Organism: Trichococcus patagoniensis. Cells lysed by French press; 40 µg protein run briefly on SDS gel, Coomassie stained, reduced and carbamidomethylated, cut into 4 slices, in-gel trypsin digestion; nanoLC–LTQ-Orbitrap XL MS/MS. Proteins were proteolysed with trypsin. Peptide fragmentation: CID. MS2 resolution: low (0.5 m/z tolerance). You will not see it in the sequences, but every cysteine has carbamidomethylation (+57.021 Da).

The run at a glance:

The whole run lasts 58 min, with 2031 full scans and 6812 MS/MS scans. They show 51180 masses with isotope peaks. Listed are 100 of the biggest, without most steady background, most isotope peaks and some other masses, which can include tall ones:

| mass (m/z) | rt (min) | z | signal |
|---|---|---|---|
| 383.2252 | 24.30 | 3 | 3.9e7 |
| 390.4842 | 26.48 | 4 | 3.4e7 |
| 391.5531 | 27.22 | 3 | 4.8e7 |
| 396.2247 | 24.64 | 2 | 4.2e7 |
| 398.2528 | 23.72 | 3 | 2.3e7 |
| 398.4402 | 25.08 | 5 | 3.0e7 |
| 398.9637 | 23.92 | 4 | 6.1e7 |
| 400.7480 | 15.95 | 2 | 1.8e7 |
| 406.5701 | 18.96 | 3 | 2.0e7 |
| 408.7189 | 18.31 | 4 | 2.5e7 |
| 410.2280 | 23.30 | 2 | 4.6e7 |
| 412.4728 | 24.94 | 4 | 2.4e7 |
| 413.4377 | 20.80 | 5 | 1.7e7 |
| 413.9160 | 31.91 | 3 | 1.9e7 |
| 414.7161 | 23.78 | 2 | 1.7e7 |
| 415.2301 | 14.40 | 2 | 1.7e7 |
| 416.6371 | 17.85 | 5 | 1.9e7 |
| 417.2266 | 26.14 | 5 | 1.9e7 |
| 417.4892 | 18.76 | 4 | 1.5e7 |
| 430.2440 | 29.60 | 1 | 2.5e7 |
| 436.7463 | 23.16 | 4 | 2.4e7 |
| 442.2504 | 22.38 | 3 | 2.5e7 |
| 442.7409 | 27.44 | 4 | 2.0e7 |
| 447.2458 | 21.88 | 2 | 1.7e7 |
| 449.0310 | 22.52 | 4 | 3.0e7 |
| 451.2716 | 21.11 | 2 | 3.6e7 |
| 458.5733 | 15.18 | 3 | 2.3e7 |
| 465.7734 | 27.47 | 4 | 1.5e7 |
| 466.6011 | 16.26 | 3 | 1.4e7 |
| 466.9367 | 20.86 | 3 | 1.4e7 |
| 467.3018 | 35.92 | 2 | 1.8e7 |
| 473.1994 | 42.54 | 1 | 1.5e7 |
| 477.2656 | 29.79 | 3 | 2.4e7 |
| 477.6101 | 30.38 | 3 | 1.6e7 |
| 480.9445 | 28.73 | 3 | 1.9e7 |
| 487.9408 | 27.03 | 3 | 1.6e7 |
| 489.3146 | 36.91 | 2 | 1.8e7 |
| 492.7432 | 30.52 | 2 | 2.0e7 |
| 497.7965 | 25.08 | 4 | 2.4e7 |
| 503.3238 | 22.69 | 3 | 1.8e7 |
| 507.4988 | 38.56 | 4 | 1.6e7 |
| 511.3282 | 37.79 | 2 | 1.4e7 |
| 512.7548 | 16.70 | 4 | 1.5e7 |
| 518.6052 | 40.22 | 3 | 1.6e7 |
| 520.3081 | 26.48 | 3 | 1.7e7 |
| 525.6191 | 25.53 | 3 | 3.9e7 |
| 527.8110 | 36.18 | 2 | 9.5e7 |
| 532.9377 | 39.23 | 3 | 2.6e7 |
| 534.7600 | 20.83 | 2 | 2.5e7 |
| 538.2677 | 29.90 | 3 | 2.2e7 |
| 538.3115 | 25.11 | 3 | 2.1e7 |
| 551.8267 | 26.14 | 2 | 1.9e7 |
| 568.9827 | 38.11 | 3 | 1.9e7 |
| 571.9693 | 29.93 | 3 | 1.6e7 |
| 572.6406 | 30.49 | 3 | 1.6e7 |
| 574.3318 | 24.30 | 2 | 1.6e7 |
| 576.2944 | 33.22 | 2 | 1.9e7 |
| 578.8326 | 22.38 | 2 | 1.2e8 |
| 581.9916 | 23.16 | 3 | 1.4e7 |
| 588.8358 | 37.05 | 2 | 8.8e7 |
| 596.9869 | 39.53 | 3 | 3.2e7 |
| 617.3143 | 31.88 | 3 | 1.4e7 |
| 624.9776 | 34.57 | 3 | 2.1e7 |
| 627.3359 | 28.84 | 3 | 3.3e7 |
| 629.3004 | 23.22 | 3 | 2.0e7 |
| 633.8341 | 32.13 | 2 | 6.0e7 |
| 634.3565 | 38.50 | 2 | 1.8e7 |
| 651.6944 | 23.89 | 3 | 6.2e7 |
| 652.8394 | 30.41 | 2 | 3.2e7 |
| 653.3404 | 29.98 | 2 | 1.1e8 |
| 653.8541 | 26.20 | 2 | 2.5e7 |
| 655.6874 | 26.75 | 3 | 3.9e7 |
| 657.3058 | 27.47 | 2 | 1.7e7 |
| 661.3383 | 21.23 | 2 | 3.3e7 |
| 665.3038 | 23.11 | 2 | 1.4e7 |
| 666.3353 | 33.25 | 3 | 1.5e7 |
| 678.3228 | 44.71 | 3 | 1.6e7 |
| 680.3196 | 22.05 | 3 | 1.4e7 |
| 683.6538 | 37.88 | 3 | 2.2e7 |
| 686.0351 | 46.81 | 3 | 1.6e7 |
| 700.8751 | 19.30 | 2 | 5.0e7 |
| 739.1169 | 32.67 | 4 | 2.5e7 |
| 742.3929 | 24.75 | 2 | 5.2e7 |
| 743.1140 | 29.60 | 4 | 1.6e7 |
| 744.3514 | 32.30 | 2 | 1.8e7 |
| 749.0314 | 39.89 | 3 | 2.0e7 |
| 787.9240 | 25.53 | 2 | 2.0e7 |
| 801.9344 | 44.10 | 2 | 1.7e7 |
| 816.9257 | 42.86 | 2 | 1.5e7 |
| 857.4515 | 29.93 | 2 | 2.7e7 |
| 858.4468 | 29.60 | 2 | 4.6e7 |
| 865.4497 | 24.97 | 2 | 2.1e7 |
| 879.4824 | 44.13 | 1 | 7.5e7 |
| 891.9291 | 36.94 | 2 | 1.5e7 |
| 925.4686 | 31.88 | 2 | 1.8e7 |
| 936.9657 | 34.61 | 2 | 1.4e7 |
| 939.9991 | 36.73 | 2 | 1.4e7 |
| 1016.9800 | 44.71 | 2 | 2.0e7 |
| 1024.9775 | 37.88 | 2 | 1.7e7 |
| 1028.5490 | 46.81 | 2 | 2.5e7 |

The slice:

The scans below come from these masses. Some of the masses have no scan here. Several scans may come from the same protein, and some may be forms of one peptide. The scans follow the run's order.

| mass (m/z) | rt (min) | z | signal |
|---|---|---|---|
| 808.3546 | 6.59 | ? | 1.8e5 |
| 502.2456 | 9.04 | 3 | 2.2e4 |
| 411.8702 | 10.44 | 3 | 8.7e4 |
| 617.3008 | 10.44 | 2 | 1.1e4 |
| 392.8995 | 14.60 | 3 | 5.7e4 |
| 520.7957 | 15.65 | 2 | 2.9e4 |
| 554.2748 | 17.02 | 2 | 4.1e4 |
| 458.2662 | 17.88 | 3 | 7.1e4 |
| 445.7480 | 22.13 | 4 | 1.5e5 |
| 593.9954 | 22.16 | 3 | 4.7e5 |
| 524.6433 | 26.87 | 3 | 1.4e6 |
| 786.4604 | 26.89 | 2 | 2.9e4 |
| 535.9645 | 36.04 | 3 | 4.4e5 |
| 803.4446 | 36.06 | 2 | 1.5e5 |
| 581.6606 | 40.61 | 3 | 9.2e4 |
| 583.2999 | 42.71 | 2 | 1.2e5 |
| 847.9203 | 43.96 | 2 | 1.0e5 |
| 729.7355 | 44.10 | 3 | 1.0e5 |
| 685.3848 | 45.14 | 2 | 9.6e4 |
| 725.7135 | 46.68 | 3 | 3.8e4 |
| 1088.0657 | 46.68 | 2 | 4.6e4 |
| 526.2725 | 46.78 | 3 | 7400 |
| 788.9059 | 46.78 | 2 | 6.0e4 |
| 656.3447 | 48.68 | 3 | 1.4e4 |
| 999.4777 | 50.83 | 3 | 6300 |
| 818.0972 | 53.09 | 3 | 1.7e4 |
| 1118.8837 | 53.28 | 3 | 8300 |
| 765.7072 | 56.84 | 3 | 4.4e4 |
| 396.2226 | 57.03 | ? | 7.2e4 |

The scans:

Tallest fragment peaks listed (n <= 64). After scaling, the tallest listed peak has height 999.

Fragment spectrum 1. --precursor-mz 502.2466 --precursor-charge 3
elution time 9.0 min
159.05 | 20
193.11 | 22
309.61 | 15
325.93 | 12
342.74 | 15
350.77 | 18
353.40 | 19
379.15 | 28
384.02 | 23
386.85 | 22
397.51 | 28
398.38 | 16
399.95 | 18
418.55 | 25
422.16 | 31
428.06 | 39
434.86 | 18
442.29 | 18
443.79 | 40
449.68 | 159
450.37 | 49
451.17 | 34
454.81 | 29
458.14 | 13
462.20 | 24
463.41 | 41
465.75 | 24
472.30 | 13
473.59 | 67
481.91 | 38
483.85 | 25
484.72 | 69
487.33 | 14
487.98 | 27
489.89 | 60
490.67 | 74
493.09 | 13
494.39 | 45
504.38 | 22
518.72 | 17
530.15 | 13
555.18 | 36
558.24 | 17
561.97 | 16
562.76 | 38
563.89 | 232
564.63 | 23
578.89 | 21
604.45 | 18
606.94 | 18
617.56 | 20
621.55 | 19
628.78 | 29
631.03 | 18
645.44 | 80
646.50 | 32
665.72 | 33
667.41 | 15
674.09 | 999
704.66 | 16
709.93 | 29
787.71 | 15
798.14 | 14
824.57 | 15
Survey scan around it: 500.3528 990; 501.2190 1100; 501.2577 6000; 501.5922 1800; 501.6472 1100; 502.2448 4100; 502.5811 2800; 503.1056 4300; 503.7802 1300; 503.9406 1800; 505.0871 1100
Likeliest peptide: SAGYQVNTTHRDR, 99%
Peak assignments:
* 674.09 = y11++
* 563.89 = y9++
* 449.68 = y11+++
* 645.44 = y10++
* 450.37 = y7++
* 379.15 = b4+
* 159.05 = b2+

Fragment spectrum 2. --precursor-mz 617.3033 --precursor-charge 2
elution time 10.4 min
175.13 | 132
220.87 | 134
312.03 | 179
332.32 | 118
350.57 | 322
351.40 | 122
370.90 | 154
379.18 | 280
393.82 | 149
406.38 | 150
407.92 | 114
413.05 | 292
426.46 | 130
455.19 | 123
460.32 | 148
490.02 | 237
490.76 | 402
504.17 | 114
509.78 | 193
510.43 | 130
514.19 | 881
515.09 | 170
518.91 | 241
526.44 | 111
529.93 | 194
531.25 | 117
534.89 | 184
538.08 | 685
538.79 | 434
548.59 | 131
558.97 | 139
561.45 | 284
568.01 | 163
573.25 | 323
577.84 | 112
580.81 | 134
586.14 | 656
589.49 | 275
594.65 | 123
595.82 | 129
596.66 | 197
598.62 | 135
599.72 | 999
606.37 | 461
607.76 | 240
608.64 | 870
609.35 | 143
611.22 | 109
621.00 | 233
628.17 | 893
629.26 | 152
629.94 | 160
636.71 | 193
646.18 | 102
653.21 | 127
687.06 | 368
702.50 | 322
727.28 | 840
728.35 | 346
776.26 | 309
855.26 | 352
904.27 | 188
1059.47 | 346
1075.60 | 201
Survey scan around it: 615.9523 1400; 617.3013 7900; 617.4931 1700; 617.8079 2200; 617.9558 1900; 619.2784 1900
Compared with scan 1, this peptide measures about 271.13 Da lighter. The peaks in common include scan 1's b4+. Shifted by that mass, divided by the ion's charge: that scan's y10++ to 509.78 (y8++ here), y11++ to 538.08 (y9++ here).
Likeliest peptide: SAGYQVNTTHR, 99%
Peak assignments:
* 628.17 = y5+
* 514.19 = y4+
* 608.64 = precursor-H2O++
* 727.28 = y6+
* 538.08 = y9++
* 606.37 = b6+
* 855.26 = y7+
* 728.35 = y6+ 13C
* 1059.47 = b10+
* 413.05 = y3+
* 379.18 = b4+
* 490.02 = b5-NH3+
* 1075.60 = y9+
* 509.78 = y8++
* 904.27 = b9-H2O+
* 312.03 = y2+
* 515.09 = y4+ 13C
* 629.26 = y5+ 13C
* 175.13 = y1+
* 611.22 = y5-NH3+

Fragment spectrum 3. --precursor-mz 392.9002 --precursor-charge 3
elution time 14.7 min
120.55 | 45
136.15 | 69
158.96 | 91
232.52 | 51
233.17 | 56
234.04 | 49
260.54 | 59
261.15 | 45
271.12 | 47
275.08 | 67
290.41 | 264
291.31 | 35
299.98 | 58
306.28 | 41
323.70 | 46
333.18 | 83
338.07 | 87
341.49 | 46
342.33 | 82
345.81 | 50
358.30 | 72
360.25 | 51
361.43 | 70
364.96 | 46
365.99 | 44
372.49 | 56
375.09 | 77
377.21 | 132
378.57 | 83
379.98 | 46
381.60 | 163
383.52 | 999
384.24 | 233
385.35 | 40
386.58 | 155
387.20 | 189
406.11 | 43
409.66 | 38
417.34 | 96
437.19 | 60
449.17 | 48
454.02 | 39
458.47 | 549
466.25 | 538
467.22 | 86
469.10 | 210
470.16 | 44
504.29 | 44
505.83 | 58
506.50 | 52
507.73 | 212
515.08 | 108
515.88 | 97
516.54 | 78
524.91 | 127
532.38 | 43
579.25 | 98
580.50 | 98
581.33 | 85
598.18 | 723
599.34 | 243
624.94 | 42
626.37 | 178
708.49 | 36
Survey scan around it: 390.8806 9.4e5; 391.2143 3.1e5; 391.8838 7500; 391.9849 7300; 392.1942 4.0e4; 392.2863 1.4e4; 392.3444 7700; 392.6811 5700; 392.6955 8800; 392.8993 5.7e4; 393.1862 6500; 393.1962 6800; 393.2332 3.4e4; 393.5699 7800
Likeliest peptide: no confident match

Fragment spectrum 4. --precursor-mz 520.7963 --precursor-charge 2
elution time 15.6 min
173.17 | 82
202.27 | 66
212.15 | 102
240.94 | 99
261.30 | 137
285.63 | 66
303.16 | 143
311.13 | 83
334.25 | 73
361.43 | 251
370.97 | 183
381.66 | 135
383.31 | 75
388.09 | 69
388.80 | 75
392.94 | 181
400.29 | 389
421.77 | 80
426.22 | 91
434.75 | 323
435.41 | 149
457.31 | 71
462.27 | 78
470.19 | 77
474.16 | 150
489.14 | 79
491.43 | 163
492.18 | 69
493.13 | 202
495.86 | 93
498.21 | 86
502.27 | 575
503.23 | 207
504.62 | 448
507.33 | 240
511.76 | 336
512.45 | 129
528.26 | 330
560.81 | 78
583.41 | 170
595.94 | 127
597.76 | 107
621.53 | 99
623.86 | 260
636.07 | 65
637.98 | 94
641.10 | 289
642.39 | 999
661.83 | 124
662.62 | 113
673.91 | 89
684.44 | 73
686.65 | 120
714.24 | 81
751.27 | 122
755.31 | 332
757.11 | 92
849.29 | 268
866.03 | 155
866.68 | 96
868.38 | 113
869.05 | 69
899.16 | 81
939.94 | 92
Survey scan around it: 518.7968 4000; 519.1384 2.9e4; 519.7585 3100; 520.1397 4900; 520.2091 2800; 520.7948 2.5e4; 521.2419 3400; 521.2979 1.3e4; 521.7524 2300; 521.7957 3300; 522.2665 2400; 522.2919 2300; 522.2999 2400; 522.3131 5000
Likeliest peptide: TAILNQPQR, 99%
Peak assignments:
* 642.39 = y5+
* 400.29 = y3+
* 511.76 = precursor-H2O++
* 755.31 = y6+
* 528.26 = y4+
* 434.75 = y7++
* 303.16 = y2+
* 868.38 = y7+
* 173.17 = b2+
* 470.19 = y8++
* 383.31 = y3-NH3+

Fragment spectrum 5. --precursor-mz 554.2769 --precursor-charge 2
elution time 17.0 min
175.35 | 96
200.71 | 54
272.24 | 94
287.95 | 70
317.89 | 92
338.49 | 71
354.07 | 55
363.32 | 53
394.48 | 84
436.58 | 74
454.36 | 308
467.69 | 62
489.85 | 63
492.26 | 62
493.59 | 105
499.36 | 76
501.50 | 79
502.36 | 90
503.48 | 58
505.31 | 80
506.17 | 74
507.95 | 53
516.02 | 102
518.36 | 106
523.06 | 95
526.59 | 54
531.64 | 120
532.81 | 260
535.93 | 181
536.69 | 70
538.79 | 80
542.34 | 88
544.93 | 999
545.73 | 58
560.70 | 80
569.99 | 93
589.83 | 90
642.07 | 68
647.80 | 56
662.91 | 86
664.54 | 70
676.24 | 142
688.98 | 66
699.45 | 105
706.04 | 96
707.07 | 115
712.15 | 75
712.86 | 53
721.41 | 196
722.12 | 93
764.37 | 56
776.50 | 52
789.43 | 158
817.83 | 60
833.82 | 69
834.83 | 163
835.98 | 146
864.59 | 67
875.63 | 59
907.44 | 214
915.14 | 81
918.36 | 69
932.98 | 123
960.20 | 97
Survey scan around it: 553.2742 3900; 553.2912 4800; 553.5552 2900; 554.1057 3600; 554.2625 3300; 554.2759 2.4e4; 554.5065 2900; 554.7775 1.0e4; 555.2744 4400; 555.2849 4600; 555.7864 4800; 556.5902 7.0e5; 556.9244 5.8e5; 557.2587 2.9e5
Likeliest peptide: AEAEGYNVVR, 95%
Peak assignments:
* 544.93 = precursor-H2O++
* 454.36 = y8++
* 907.44 = y8+
* 272.24 = b3+

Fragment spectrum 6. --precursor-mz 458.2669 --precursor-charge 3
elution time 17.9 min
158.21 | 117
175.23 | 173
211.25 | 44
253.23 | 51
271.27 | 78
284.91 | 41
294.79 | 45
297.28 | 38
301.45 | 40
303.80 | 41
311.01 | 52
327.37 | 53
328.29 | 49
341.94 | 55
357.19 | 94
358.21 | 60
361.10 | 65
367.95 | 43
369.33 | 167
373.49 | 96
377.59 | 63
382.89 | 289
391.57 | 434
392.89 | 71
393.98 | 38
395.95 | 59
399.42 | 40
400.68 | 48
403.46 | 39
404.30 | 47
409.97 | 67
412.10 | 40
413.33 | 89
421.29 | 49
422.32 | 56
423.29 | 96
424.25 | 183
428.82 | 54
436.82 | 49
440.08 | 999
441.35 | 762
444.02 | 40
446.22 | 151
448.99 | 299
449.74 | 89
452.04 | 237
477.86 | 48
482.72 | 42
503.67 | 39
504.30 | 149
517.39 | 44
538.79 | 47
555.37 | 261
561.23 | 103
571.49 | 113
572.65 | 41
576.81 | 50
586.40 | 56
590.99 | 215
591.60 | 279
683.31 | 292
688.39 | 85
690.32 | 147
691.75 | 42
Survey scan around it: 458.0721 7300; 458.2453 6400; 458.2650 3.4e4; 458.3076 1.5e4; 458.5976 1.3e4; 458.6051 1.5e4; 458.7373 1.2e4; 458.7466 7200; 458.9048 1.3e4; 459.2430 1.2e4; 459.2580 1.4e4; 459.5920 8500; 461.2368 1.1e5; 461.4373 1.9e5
Likeliest peptide: RVLADKVSLSER, 99%
Peak assignments:
* 440.08 = b4+
* 391.57 = b7++ or y3+
* 683.31 = b6+
* 382.89 = b7-H2O++
* 555.37 = b5+
* 175.23 = y1+
* 369.33 = b3+
* 504.30 = y4+
* 690.32 = y6+
* 158.21 = y1-NH3+
* 423.29 = b4-NH3+
* 373.49 = y10+++

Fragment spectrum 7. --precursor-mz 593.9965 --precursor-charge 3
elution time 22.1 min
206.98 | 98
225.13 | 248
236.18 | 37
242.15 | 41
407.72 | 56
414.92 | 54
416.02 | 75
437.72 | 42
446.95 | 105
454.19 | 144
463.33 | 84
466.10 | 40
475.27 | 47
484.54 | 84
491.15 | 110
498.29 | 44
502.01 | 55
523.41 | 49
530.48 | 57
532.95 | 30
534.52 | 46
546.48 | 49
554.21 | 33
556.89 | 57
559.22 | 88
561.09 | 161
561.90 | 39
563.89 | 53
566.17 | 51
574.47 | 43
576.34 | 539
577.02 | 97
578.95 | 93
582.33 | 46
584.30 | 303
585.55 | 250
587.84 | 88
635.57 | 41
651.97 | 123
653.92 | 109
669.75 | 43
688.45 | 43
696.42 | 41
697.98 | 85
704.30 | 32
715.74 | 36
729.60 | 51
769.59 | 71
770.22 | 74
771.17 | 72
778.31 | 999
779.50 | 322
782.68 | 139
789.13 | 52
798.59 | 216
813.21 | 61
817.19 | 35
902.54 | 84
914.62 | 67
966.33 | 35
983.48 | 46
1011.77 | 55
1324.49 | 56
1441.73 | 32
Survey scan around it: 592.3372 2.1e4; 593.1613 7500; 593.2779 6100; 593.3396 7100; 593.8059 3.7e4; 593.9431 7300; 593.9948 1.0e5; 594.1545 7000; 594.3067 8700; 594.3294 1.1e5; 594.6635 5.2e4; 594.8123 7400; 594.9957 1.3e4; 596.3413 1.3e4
Likeliest peptide: SHPLTQSGGTVLEGIRK, 99%
Peak assignments:
* 778.31 = y15++
* 584.30 = y5-H2O+
* 225.13 = b2+
* 206.98 = b2-H2O+
* 559.22 = y11++ or y16-H2O+++
* 407.72 = y7++
* 966.33 = b10+

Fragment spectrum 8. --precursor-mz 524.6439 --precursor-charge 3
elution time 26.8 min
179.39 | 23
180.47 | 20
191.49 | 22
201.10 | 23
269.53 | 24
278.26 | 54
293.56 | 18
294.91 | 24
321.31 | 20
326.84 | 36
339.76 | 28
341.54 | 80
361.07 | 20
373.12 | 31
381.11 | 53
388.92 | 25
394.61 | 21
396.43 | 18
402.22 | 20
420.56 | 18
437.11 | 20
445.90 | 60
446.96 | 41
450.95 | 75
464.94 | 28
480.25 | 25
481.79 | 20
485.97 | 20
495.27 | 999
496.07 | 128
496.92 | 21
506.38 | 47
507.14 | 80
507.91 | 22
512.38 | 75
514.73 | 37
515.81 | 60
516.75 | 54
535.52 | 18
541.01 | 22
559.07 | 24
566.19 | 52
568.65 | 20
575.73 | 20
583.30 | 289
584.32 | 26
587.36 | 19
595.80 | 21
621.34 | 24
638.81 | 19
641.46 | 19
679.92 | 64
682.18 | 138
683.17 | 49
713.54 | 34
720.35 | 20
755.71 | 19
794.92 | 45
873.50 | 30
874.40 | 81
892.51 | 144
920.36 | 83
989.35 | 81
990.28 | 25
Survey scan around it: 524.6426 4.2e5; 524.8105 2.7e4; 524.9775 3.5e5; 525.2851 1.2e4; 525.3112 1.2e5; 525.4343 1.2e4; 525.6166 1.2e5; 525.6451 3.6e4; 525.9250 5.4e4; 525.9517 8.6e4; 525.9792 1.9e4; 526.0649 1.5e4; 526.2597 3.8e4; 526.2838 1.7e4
Likeliest peptide: KKQVVPPLTEAFSK, 99%
Peak assignments:
* 495.27 = y9++
* 583.30 = b5+
* 892.51 = y8+
* 682.18 = y6+
* 874.40 = y8-H2O+
* 989.35 = y9+
* 341.54 = y6++
* 445.90 = b8++
* 381.11 = y3+
* 683.17 = y6+ 13C
* 584.32 = b5+ 13C
* 990.28 = y9+ 13C

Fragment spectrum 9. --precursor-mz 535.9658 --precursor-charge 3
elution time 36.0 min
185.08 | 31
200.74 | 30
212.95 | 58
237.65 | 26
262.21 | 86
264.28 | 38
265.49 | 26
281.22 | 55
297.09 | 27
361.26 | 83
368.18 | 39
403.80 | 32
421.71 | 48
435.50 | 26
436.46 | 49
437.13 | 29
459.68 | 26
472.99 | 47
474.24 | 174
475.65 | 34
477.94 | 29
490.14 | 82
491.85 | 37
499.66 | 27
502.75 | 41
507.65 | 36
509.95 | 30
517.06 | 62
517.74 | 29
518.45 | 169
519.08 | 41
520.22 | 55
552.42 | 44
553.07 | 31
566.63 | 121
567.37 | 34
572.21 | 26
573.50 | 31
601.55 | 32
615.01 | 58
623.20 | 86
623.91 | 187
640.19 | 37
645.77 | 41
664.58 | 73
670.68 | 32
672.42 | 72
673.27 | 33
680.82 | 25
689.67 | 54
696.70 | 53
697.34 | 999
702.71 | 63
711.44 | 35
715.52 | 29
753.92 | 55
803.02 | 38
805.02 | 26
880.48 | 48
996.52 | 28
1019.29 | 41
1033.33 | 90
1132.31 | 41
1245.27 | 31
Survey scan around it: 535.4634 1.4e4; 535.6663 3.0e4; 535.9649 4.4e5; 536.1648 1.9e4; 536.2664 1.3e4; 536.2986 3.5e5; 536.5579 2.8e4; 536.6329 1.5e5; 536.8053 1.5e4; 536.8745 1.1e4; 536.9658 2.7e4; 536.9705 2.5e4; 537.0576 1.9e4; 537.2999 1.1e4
Likeliest peptide: VIFLDSKDDVLVSR, 99%
Peak assignments:
* 697.34 = y12++
* 623.91 = y11++
* 474.24 = y4+
* 566.63 = b10++
* 1033.33 = b9+
* 623.20 = b11++
* 262.21 = y2+
* 361.26 = y3+
* 212.95 = b2+
* 753.92 = y13++
* 185.08 = a2+

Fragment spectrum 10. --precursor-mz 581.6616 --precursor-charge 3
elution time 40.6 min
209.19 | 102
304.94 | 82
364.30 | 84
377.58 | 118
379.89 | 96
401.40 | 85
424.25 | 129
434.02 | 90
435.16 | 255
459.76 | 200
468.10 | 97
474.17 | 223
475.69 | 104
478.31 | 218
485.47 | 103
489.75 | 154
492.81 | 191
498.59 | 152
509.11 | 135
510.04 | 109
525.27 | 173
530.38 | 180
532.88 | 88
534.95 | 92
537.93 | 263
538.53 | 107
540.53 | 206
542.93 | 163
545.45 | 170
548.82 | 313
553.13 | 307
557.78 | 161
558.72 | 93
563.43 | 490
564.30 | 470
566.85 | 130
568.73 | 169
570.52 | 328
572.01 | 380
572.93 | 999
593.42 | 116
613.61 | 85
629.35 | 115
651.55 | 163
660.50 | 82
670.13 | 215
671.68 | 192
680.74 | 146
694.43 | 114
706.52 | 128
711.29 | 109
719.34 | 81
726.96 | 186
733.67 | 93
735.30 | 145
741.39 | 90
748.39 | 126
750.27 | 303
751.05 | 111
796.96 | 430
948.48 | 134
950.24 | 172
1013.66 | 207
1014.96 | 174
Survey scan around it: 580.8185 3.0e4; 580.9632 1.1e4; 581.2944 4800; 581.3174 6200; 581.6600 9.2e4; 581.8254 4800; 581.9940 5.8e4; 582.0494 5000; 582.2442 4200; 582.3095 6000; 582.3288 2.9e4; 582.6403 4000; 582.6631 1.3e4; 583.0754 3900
Likeliest peptide: unidentified

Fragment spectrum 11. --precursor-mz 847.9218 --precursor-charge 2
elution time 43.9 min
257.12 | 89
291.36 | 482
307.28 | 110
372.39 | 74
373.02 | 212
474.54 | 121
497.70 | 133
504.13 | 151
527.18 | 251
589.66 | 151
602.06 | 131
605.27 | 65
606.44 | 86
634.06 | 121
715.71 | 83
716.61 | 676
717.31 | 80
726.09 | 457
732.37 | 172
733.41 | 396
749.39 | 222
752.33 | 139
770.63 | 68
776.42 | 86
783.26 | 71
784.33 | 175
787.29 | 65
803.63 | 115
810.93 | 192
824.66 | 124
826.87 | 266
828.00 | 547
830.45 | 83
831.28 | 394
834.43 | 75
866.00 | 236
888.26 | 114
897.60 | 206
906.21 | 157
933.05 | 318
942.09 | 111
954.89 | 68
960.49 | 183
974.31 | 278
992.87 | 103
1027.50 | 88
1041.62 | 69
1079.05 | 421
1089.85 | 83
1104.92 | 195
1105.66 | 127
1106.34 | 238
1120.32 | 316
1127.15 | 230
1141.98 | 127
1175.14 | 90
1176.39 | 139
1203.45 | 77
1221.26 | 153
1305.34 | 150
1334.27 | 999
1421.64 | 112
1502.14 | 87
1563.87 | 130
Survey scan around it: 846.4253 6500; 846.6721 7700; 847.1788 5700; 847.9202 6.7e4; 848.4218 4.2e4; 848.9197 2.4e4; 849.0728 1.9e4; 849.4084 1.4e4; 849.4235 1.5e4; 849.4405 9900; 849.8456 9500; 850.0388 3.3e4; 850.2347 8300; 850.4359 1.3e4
Likeliest peptide: MLEM(ox)TIEELDLSVR, 70%; or M(ox)LEMTIEELDLSVR, 25%
Peak assignments, taking the likeliest candidate:
* 1334.27 = b11+
* 726.09 = y12++
* 831.28 = y7+
* 1106.34 = b9+
* 960.49 = y8+
* 1221.26 = b10+
* 1563.87 = y13+
* 1421.64 = b12+
* 717.31 = b6-H2O+
* 1203.45 = b10-H2O+

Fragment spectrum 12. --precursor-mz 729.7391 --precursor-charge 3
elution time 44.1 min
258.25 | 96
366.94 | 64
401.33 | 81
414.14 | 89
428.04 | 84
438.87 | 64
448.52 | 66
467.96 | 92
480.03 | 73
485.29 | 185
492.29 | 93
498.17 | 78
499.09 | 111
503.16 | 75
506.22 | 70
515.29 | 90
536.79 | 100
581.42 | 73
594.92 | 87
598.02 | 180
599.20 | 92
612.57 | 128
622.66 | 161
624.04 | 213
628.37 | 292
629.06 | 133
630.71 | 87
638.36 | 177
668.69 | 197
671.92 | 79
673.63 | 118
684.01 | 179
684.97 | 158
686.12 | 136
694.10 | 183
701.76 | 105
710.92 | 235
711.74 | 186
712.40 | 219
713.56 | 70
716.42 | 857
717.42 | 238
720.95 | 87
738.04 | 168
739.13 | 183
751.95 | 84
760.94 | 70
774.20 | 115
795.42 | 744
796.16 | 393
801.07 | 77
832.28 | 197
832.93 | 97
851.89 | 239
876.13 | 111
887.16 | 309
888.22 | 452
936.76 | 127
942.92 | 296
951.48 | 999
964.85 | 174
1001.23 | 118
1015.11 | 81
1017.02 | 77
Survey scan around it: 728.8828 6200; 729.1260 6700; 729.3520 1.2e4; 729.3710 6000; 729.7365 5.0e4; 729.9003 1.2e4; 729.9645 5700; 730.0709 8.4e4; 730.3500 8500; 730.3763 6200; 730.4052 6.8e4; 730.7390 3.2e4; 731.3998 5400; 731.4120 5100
Likeliest peptide: WVQAISAGVNSLPLATFERK, 90%
Peak assignments:
* 951.48 = y18++
* 716.42 = y13++
* 795.42 = y15++
* 887.16 = y17++
* 851.89 = y16++
* 485.29 = b4+
* 638.36 = y11++
* 1001.23 = y19++
* 258.25 = a2+
* 414.14 = b3+
* 751.95 = y14++

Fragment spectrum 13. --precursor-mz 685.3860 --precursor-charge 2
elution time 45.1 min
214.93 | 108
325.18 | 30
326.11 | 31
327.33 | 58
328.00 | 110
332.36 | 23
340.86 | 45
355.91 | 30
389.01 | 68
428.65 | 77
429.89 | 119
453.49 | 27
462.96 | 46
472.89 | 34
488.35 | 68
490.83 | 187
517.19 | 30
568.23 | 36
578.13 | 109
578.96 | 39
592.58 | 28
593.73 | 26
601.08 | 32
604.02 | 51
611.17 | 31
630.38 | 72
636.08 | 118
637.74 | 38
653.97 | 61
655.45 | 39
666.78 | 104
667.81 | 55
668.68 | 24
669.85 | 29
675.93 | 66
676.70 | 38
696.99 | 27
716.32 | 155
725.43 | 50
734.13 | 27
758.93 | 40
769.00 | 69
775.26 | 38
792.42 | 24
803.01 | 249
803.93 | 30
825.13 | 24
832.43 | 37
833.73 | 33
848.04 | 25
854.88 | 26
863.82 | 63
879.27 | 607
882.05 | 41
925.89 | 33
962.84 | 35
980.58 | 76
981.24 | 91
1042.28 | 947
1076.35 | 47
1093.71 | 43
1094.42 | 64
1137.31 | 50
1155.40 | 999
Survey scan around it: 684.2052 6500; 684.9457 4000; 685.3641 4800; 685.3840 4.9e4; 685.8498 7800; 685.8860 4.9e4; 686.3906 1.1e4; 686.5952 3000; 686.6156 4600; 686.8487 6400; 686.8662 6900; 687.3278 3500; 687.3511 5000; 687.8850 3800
Likeliest peptide: TLLYYDLVLEK, 99%
Peak assignments:
* 1155.40 = y9+
* 1042.28 = y8+
* 879.27 = y7+
* 490.83 = b4+
* 716.32 = y6+
* 636.08 = b5-H2O+
* 328.00 = b3+
* 578.13 = y9++
* 214.93 = b2+
* 981.24 = b8+
* 389.01 = y3+
* 1094.42 = b9+
* 1076.35 = b9-H2O+
* 601.08 = y5+

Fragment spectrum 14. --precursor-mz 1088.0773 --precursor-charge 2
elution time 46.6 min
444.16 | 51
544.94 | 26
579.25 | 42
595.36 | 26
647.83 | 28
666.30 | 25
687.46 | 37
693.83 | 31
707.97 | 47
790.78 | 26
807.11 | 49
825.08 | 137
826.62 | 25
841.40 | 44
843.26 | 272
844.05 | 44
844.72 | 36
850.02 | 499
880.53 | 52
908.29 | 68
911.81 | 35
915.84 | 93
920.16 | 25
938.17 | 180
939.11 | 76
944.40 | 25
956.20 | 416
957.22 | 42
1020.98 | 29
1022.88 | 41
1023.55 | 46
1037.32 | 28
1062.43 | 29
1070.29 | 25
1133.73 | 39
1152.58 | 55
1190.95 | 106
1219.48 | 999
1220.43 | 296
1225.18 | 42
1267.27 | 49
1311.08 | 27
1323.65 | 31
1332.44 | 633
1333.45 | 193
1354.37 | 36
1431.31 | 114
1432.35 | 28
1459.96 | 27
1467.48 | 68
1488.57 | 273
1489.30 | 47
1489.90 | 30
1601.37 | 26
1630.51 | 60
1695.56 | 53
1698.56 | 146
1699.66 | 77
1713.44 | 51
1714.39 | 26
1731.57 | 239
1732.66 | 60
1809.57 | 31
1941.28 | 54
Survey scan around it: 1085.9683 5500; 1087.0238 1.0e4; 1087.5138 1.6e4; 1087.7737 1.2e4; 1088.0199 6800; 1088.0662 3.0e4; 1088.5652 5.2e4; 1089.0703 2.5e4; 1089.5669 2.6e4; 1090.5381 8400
Likeliest peptide: TEDMPIGVLPVDSIYTPISK, 99%
Peak assignments:
* 1219.48 = y11+
* 1332.44 = y12+
* 850.02 = y16++
* 956.20 = b9+
* 1220.43 = y11+ 13C
* 1488.57 = y14+
* 843.26 = b8+
* 1731.57 = b16+
* 1333.45 = y12+ 13C
* 938.17 = b9-H2O+
* 1698.56 = y16+
* 825.08 = b8-H2O+
* 915.84 = y17++
* 1699.66 = y16+ 13C
* 939.11 = b9-H2O+ 13C
* 1467.48 = b14+
* 908.29 = y8+
* 1732.66 = b16+ 13C
* 1630.51 = b15+
* 444.16 = y4+
* 1267.27 = b12+
* 957.22 = b9+ 13C
* 1354.37 = b13+
* 1037.32 = y19++
* 544.94 = y5+

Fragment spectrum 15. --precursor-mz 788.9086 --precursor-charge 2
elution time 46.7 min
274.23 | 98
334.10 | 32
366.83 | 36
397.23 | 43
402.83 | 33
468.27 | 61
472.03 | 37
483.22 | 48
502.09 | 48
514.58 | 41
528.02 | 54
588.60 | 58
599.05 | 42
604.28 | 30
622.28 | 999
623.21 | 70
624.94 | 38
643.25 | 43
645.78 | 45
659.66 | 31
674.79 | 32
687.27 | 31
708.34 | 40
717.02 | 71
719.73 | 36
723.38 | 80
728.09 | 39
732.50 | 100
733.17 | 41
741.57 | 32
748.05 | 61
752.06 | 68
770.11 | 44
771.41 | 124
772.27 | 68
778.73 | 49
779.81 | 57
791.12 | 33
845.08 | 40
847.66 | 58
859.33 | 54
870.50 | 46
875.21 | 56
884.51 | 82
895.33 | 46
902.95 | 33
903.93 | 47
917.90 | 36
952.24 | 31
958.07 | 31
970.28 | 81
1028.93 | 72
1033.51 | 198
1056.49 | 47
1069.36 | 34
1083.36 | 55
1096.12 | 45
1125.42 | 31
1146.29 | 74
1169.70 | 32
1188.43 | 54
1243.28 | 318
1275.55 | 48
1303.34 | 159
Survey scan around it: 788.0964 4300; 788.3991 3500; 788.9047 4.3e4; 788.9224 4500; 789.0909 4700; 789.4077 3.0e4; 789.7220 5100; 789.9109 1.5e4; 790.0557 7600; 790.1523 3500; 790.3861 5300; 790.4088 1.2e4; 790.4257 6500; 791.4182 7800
Likeliest peptide: YGLPIDADIVMDVR, 99%
Peak assignments:
* 622.28 = y11++
* 1243.28 = y11+
* 1033.51 = y9+
* 1303.34 = b12+
* 732.50 = y6+
* 274.23 = y2+
* 1188.43 = b11+
* 502.09 = y4-H2O+
* 334.10 = b3+

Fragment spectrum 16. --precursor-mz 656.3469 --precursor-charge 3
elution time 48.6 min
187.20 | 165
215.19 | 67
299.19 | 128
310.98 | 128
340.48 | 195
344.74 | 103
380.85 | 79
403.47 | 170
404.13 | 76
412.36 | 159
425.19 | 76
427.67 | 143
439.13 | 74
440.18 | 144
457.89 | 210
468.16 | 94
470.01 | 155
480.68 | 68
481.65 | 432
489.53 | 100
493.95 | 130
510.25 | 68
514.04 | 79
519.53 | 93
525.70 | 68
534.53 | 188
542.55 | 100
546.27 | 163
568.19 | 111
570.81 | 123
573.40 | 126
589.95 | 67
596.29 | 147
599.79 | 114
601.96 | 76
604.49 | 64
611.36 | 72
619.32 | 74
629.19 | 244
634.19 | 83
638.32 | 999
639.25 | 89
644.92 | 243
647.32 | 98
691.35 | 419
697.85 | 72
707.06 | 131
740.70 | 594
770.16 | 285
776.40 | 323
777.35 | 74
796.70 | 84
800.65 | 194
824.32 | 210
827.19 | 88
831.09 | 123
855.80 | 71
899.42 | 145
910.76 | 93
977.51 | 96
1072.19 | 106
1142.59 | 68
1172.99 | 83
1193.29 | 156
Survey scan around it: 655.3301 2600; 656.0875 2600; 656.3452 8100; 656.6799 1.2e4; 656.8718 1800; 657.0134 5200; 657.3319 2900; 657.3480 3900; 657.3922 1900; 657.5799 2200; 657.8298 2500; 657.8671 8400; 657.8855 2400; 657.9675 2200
Likeliest peptide: unassigned

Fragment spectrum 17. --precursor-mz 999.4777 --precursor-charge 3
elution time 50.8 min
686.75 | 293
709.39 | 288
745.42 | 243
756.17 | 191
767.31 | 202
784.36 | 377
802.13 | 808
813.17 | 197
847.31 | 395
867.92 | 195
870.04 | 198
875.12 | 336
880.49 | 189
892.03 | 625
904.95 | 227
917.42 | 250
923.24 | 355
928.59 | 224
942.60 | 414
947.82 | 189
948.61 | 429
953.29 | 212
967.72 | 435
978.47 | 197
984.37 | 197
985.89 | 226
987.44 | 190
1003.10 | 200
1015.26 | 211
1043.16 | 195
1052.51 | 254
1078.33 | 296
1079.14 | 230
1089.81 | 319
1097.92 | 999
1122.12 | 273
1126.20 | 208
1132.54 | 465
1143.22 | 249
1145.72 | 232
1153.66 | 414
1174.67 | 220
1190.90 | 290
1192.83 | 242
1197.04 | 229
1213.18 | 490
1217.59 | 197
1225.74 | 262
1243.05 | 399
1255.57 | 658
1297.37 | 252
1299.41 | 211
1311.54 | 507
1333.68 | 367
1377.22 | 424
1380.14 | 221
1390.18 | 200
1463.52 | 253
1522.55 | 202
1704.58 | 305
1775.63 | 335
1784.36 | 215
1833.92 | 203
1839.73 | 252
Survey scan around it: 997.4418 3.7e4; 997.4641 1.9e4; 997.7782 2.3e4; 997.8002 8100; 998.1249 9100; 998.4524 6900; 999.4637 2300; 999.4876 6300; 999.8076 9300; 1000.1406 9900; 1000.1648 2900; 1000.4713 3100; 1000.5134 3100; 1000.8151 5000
Likeliest peptide: EAEPDFIFLTGDQIQGDEVFDPSVAEK, 90%
Peak assignments:
* 1097.92 = y20++
* 802.13 = b7+
* 892.03 = y8+
* 967.72 = y18++
* 1333.68 = y24++
* 1704.58 = b15+
* 1463.52 = b13+
* 917.42 = y17++
* 745.42 = y7+
* 1126.20 = b20++
* 767.31 = y14++

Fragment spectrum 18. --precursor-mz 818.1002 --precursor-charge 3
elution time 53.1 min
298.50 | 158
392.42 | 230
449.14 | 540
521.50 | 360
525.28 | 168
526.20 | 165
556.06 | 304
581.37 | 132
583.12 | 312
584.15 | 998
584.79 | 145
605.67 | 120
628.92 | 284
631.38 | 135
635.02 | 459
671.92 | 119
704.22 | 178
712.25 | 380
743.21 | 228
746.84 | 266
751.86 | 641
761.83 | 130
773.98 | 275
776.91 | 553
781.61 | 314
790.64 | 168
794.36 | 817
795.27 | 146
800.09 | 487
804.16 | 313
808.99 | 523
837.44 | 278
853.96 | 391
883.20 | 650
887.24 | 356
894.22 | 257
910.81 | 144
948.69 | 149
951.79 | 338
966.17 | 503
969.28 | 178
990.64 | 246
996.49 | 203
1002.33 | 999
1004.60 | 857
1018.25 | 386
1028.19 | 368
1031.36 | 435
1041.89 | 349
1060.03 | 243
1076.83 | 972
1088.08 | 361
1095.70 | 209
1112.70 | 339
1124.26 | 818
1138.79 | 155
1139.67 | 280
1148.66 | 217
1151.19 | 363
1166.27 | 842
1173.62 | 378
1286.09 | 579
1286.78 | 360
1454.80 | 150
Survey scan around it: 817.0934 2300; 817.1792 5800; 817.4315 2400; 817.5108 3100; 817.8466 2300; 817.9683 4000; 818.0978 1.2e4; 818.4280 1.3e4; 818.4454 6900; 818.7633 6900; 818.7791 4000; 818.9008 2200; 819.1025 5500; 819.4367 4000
Likeliest peptide: FGLQIEDIEKIPYAMAIAGGSTK, 99%
Peak assignments:
* 1002.33 = b18++
* 584.15 = y12++
* 883.20 = y17++
* 449.14 = y5+
* 1031.36 = b19++
* 1173.62 = b10+
* 1286.78 = b11+
* 773.98 = b13++
* 704.22 = y8+ or y14++
* 910.81 = b16++
* 631.38 = y13-H2O++

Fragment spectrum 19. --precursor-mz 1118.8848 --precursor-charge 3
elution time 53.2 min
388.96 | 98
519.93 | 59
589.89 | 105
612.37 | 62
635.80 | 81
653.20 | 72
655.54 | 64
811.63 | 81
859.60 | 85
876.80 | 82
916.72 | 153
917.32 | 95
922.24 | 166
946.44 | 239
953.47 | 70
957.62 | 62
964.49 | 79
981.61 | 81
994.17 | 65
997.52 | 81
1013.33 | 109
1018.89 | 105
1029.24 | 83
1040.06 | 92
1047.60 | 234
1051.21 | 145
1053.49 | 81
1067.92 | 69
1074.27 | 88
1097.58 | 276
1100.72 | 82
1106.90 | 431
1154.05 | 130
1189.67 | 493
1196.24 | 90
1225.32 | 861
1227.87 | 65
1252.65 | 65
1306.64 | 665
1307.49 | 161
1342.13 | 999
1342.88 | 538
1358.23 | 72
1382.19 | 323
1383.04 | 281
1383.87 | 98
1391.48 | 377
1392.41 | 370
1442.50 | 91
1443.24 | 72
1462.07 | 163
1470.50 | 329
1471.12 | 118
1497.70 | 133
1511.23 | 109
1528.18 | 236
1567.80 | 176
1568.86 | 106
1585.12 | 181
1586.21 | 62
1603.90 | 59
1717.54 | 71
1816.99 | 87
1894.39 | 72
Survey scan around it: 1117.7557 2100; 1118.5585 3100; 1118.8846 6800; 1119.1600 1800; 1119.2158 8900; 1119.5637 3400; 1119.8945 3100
Likeliest peptide: ALDNGTVAYAALDVFDEEPLPAASPLWNHEK isolated at M+1, 85%; or ALDN(deam)GTVAYAALDVFDEEPLPAASPLWNHEK, 10%
Peak assignments, taking the likeliest candidate:
* 1342.13 = y24++
* 1225.32 = y22++
* 1306.64 = y23++
* 1189.67 = y21++
* 1391.48 = y25++
* 1470.50 = y27++
* 1097.58 = y19++
* 1528.18 = y28++
* 1047.60 = b11+
* 1585.12 = y29++
* 916.72 = y16++
* 1154.05 = y20++
* 1018.89 = y28+++
* 1040.06 = y18++
* 1442.50 = y26++
* 859.60 = y15++
* 1053.49 = b20++
* 981.61 = y17-H2O++
* 653.20 = b7-H2O+

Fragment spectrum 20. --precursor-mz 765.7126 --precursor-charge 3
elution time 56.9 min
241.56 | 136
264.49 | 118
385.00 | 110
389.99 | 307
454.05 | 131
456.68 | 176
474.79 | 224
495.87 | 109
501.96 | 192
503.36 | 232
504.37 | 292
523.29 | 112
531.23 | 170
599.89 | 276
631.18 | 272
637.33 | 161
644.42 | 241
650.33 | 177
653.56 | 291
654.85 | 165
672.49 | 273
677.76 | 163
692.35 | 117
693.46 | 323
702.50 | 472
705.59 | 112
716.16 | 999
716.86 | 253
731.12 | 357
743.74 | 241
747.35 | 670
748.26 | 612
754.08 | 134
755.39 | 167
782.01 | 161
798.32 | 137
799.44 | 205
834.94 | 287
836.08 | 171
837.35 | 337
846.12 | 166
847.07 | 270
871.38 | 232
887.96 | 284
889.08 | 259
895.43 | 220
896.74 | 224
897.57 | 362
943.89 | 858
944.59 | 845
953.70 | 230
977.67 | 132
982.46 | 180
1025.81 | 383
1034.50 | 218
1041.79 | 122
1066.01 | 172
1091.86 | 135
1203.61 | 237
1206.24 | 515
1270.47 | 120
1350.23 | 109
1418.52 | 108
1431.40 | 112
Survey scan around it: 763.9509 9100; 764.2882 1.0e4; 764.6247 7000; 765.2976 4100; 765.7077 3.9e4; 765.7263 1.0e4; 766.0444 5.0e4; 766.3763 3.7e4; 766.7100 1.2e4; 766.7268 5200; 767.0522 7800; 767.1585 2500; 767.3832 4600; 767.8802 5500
Likeliest peptide: VQIDTPEEYMGSVIETISQR, 99%
Peak assignments:
* 944.59 = b17-H2O++
* 837.35 = b15-H2O++
* 389.99 = y3+
* 887.96 = b16-H2O++
* 503.36 = y4+
* 953.70 = b17++
* 895.43 = b8-NH3+
* 1034.50 = y18++
* 755.39 = a7+
* 637.33 = b6-NH3+
* 782.01 = b14++
* 692.35 = y12++

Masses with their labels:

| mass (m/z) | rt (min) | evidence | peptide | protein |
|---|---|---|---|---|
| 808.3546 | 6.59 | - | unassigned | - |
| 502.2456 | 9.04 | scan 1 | SAGYQVNTTHRDR | UPF0042 nucleotide-binding protein (A0A2T5IME8) |
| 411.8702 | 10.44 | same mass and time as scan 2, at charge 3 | SAGYQVNTTHR | UPF0042 nucleotide-binding protein (A0A2T5IME8) |
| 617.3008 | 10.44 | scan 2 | SAGYQVNTTHR | UPF0042 nucleotide-binding protein (A0A2T5IME8) |
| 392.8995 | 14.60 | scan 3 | unassigned | - |
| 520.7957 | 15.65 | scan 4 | TAILNQPQR | Phosphoglycerate dehydrogenase-like enzyme (A0A2T5IQY6) |
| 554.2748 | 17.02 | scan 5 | AEAEGYNVVR | LacI family transcriptional regulator (A0A2T5I961) |
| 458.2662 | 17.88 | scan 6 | RVLADKVSLSER | Central glycolytic genes regulator (A0A2T5IN62) |
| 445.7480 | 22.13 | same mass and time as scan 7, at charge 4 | SHPLTQSGGTVLEGIRK | UPF0042 nucleotide-binding protein (A0A2T5IME8) |
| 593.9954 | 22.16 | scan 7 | SHPLTQSGGTVLEGIRK | UPF0042 nucleotide-binding protein (A0A2T5IME8) |
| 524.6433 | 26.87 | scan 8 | KKQVVPPLTEAFSK | ppaC |
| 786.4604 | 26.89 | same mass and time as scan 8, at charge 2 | KKQVVPPLTEAFSK | ppaC |
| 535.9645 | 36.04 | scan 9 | VIFLDSKDDVLVSR | UPF0042 nucleotide-binding protein (A0A2T5IME8) |
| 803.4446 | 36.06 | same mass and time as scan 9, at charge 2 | VIFLDSKDDVLVSR | UPF0042 nucleotide-binding protein (A0A2T5IME8) |
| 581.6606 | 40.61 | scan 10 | unassigned | - |
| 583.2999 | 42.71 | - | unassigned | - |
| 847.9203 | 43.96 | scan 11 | MLEM(ox)TIEELDLSVR (site uncertain) | rpoA |
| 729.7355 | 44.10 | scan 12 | WVQAISAGVNSLPLATFERK | Phosphoglycerate dehydrogenase-like enzyme (A0A2T5IQY6) |
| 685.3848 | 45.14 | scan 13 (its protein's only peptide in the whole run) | TLLYYDLVLEK | Uncharacterized protein (A0A2T5ILQ3) (rests on one peptide) |
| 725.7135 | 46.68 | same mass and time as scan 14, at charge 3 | TEDMPIGVLPVDSIYTPISK | rpoA |
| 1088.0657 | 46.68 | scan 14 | TEDMPIGVLPVDSIYTPISK | rpoA |
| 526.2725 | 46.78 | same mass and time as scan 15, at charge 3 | YGLPIDADIVMDVR | UPF0042 nucleotide-binding protein (A0A2T5IME8) |
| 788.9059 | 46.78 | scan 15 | YGLPIDADIVMDVR | UPF0042 nucleotide-binding protein (A0A2T5IME8) |
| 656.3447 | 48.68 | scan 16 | unassigned | - |
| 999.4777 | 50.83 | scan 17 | EAEPDFIFLTGDQIQGDEVFDPSVAEK | Calcineurin-like phosphoesterase domain-containing protein (A0A2T5IJX7) |
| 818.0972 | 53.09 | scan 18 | FGLQIEDIEKIPYAMAIAGGSTK | Central glycolytic genes regulator (A0A2T5IN62) |
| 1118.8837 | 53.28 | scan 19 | ALDNGTVAYAALDVFDEEPLPAASPLWNHEK isolated at M+1 | Phosphoglycerate dehydrogenase-like enzyme (A0A2T5IQY6) |
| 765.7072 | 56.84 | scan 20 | VQIDTPEEYMGSVIETISQR | bipA |
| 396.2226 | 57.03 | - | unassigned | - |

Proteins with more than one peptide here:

- Scans 1, 2, 7, 9 and 15: 5 peptides of UPF0042 nucleotide-binding protein (C8U37_106123, A0A2T5IME8). These scans cover residues 89-102, 109-125, 178-191 and 274-286 of its 296 residues.
- Scans 4, 12 and 19: 3 peptides of Phosphoglycerate dehydrogenase-like enzyme (C8U37_10180, A0A2T5IQY6). These scans cover residues 66-85, 117-125 and 241-271 of its 317 residues.
- Scans 6 and 18: 2 peptides of Central glycolytic genes regulator (C8U37_105160, A0A2T5IN62). These scans cover residues 38-49 and 290-312 of its 345 residues.
- Scans 11 and 14: 2 peptides of DNA-directed RNA polymerase subunit alpha (rpoA, A0A2T5IP77). These scans cover residues 156-175 and 248-261 of its 314 residues.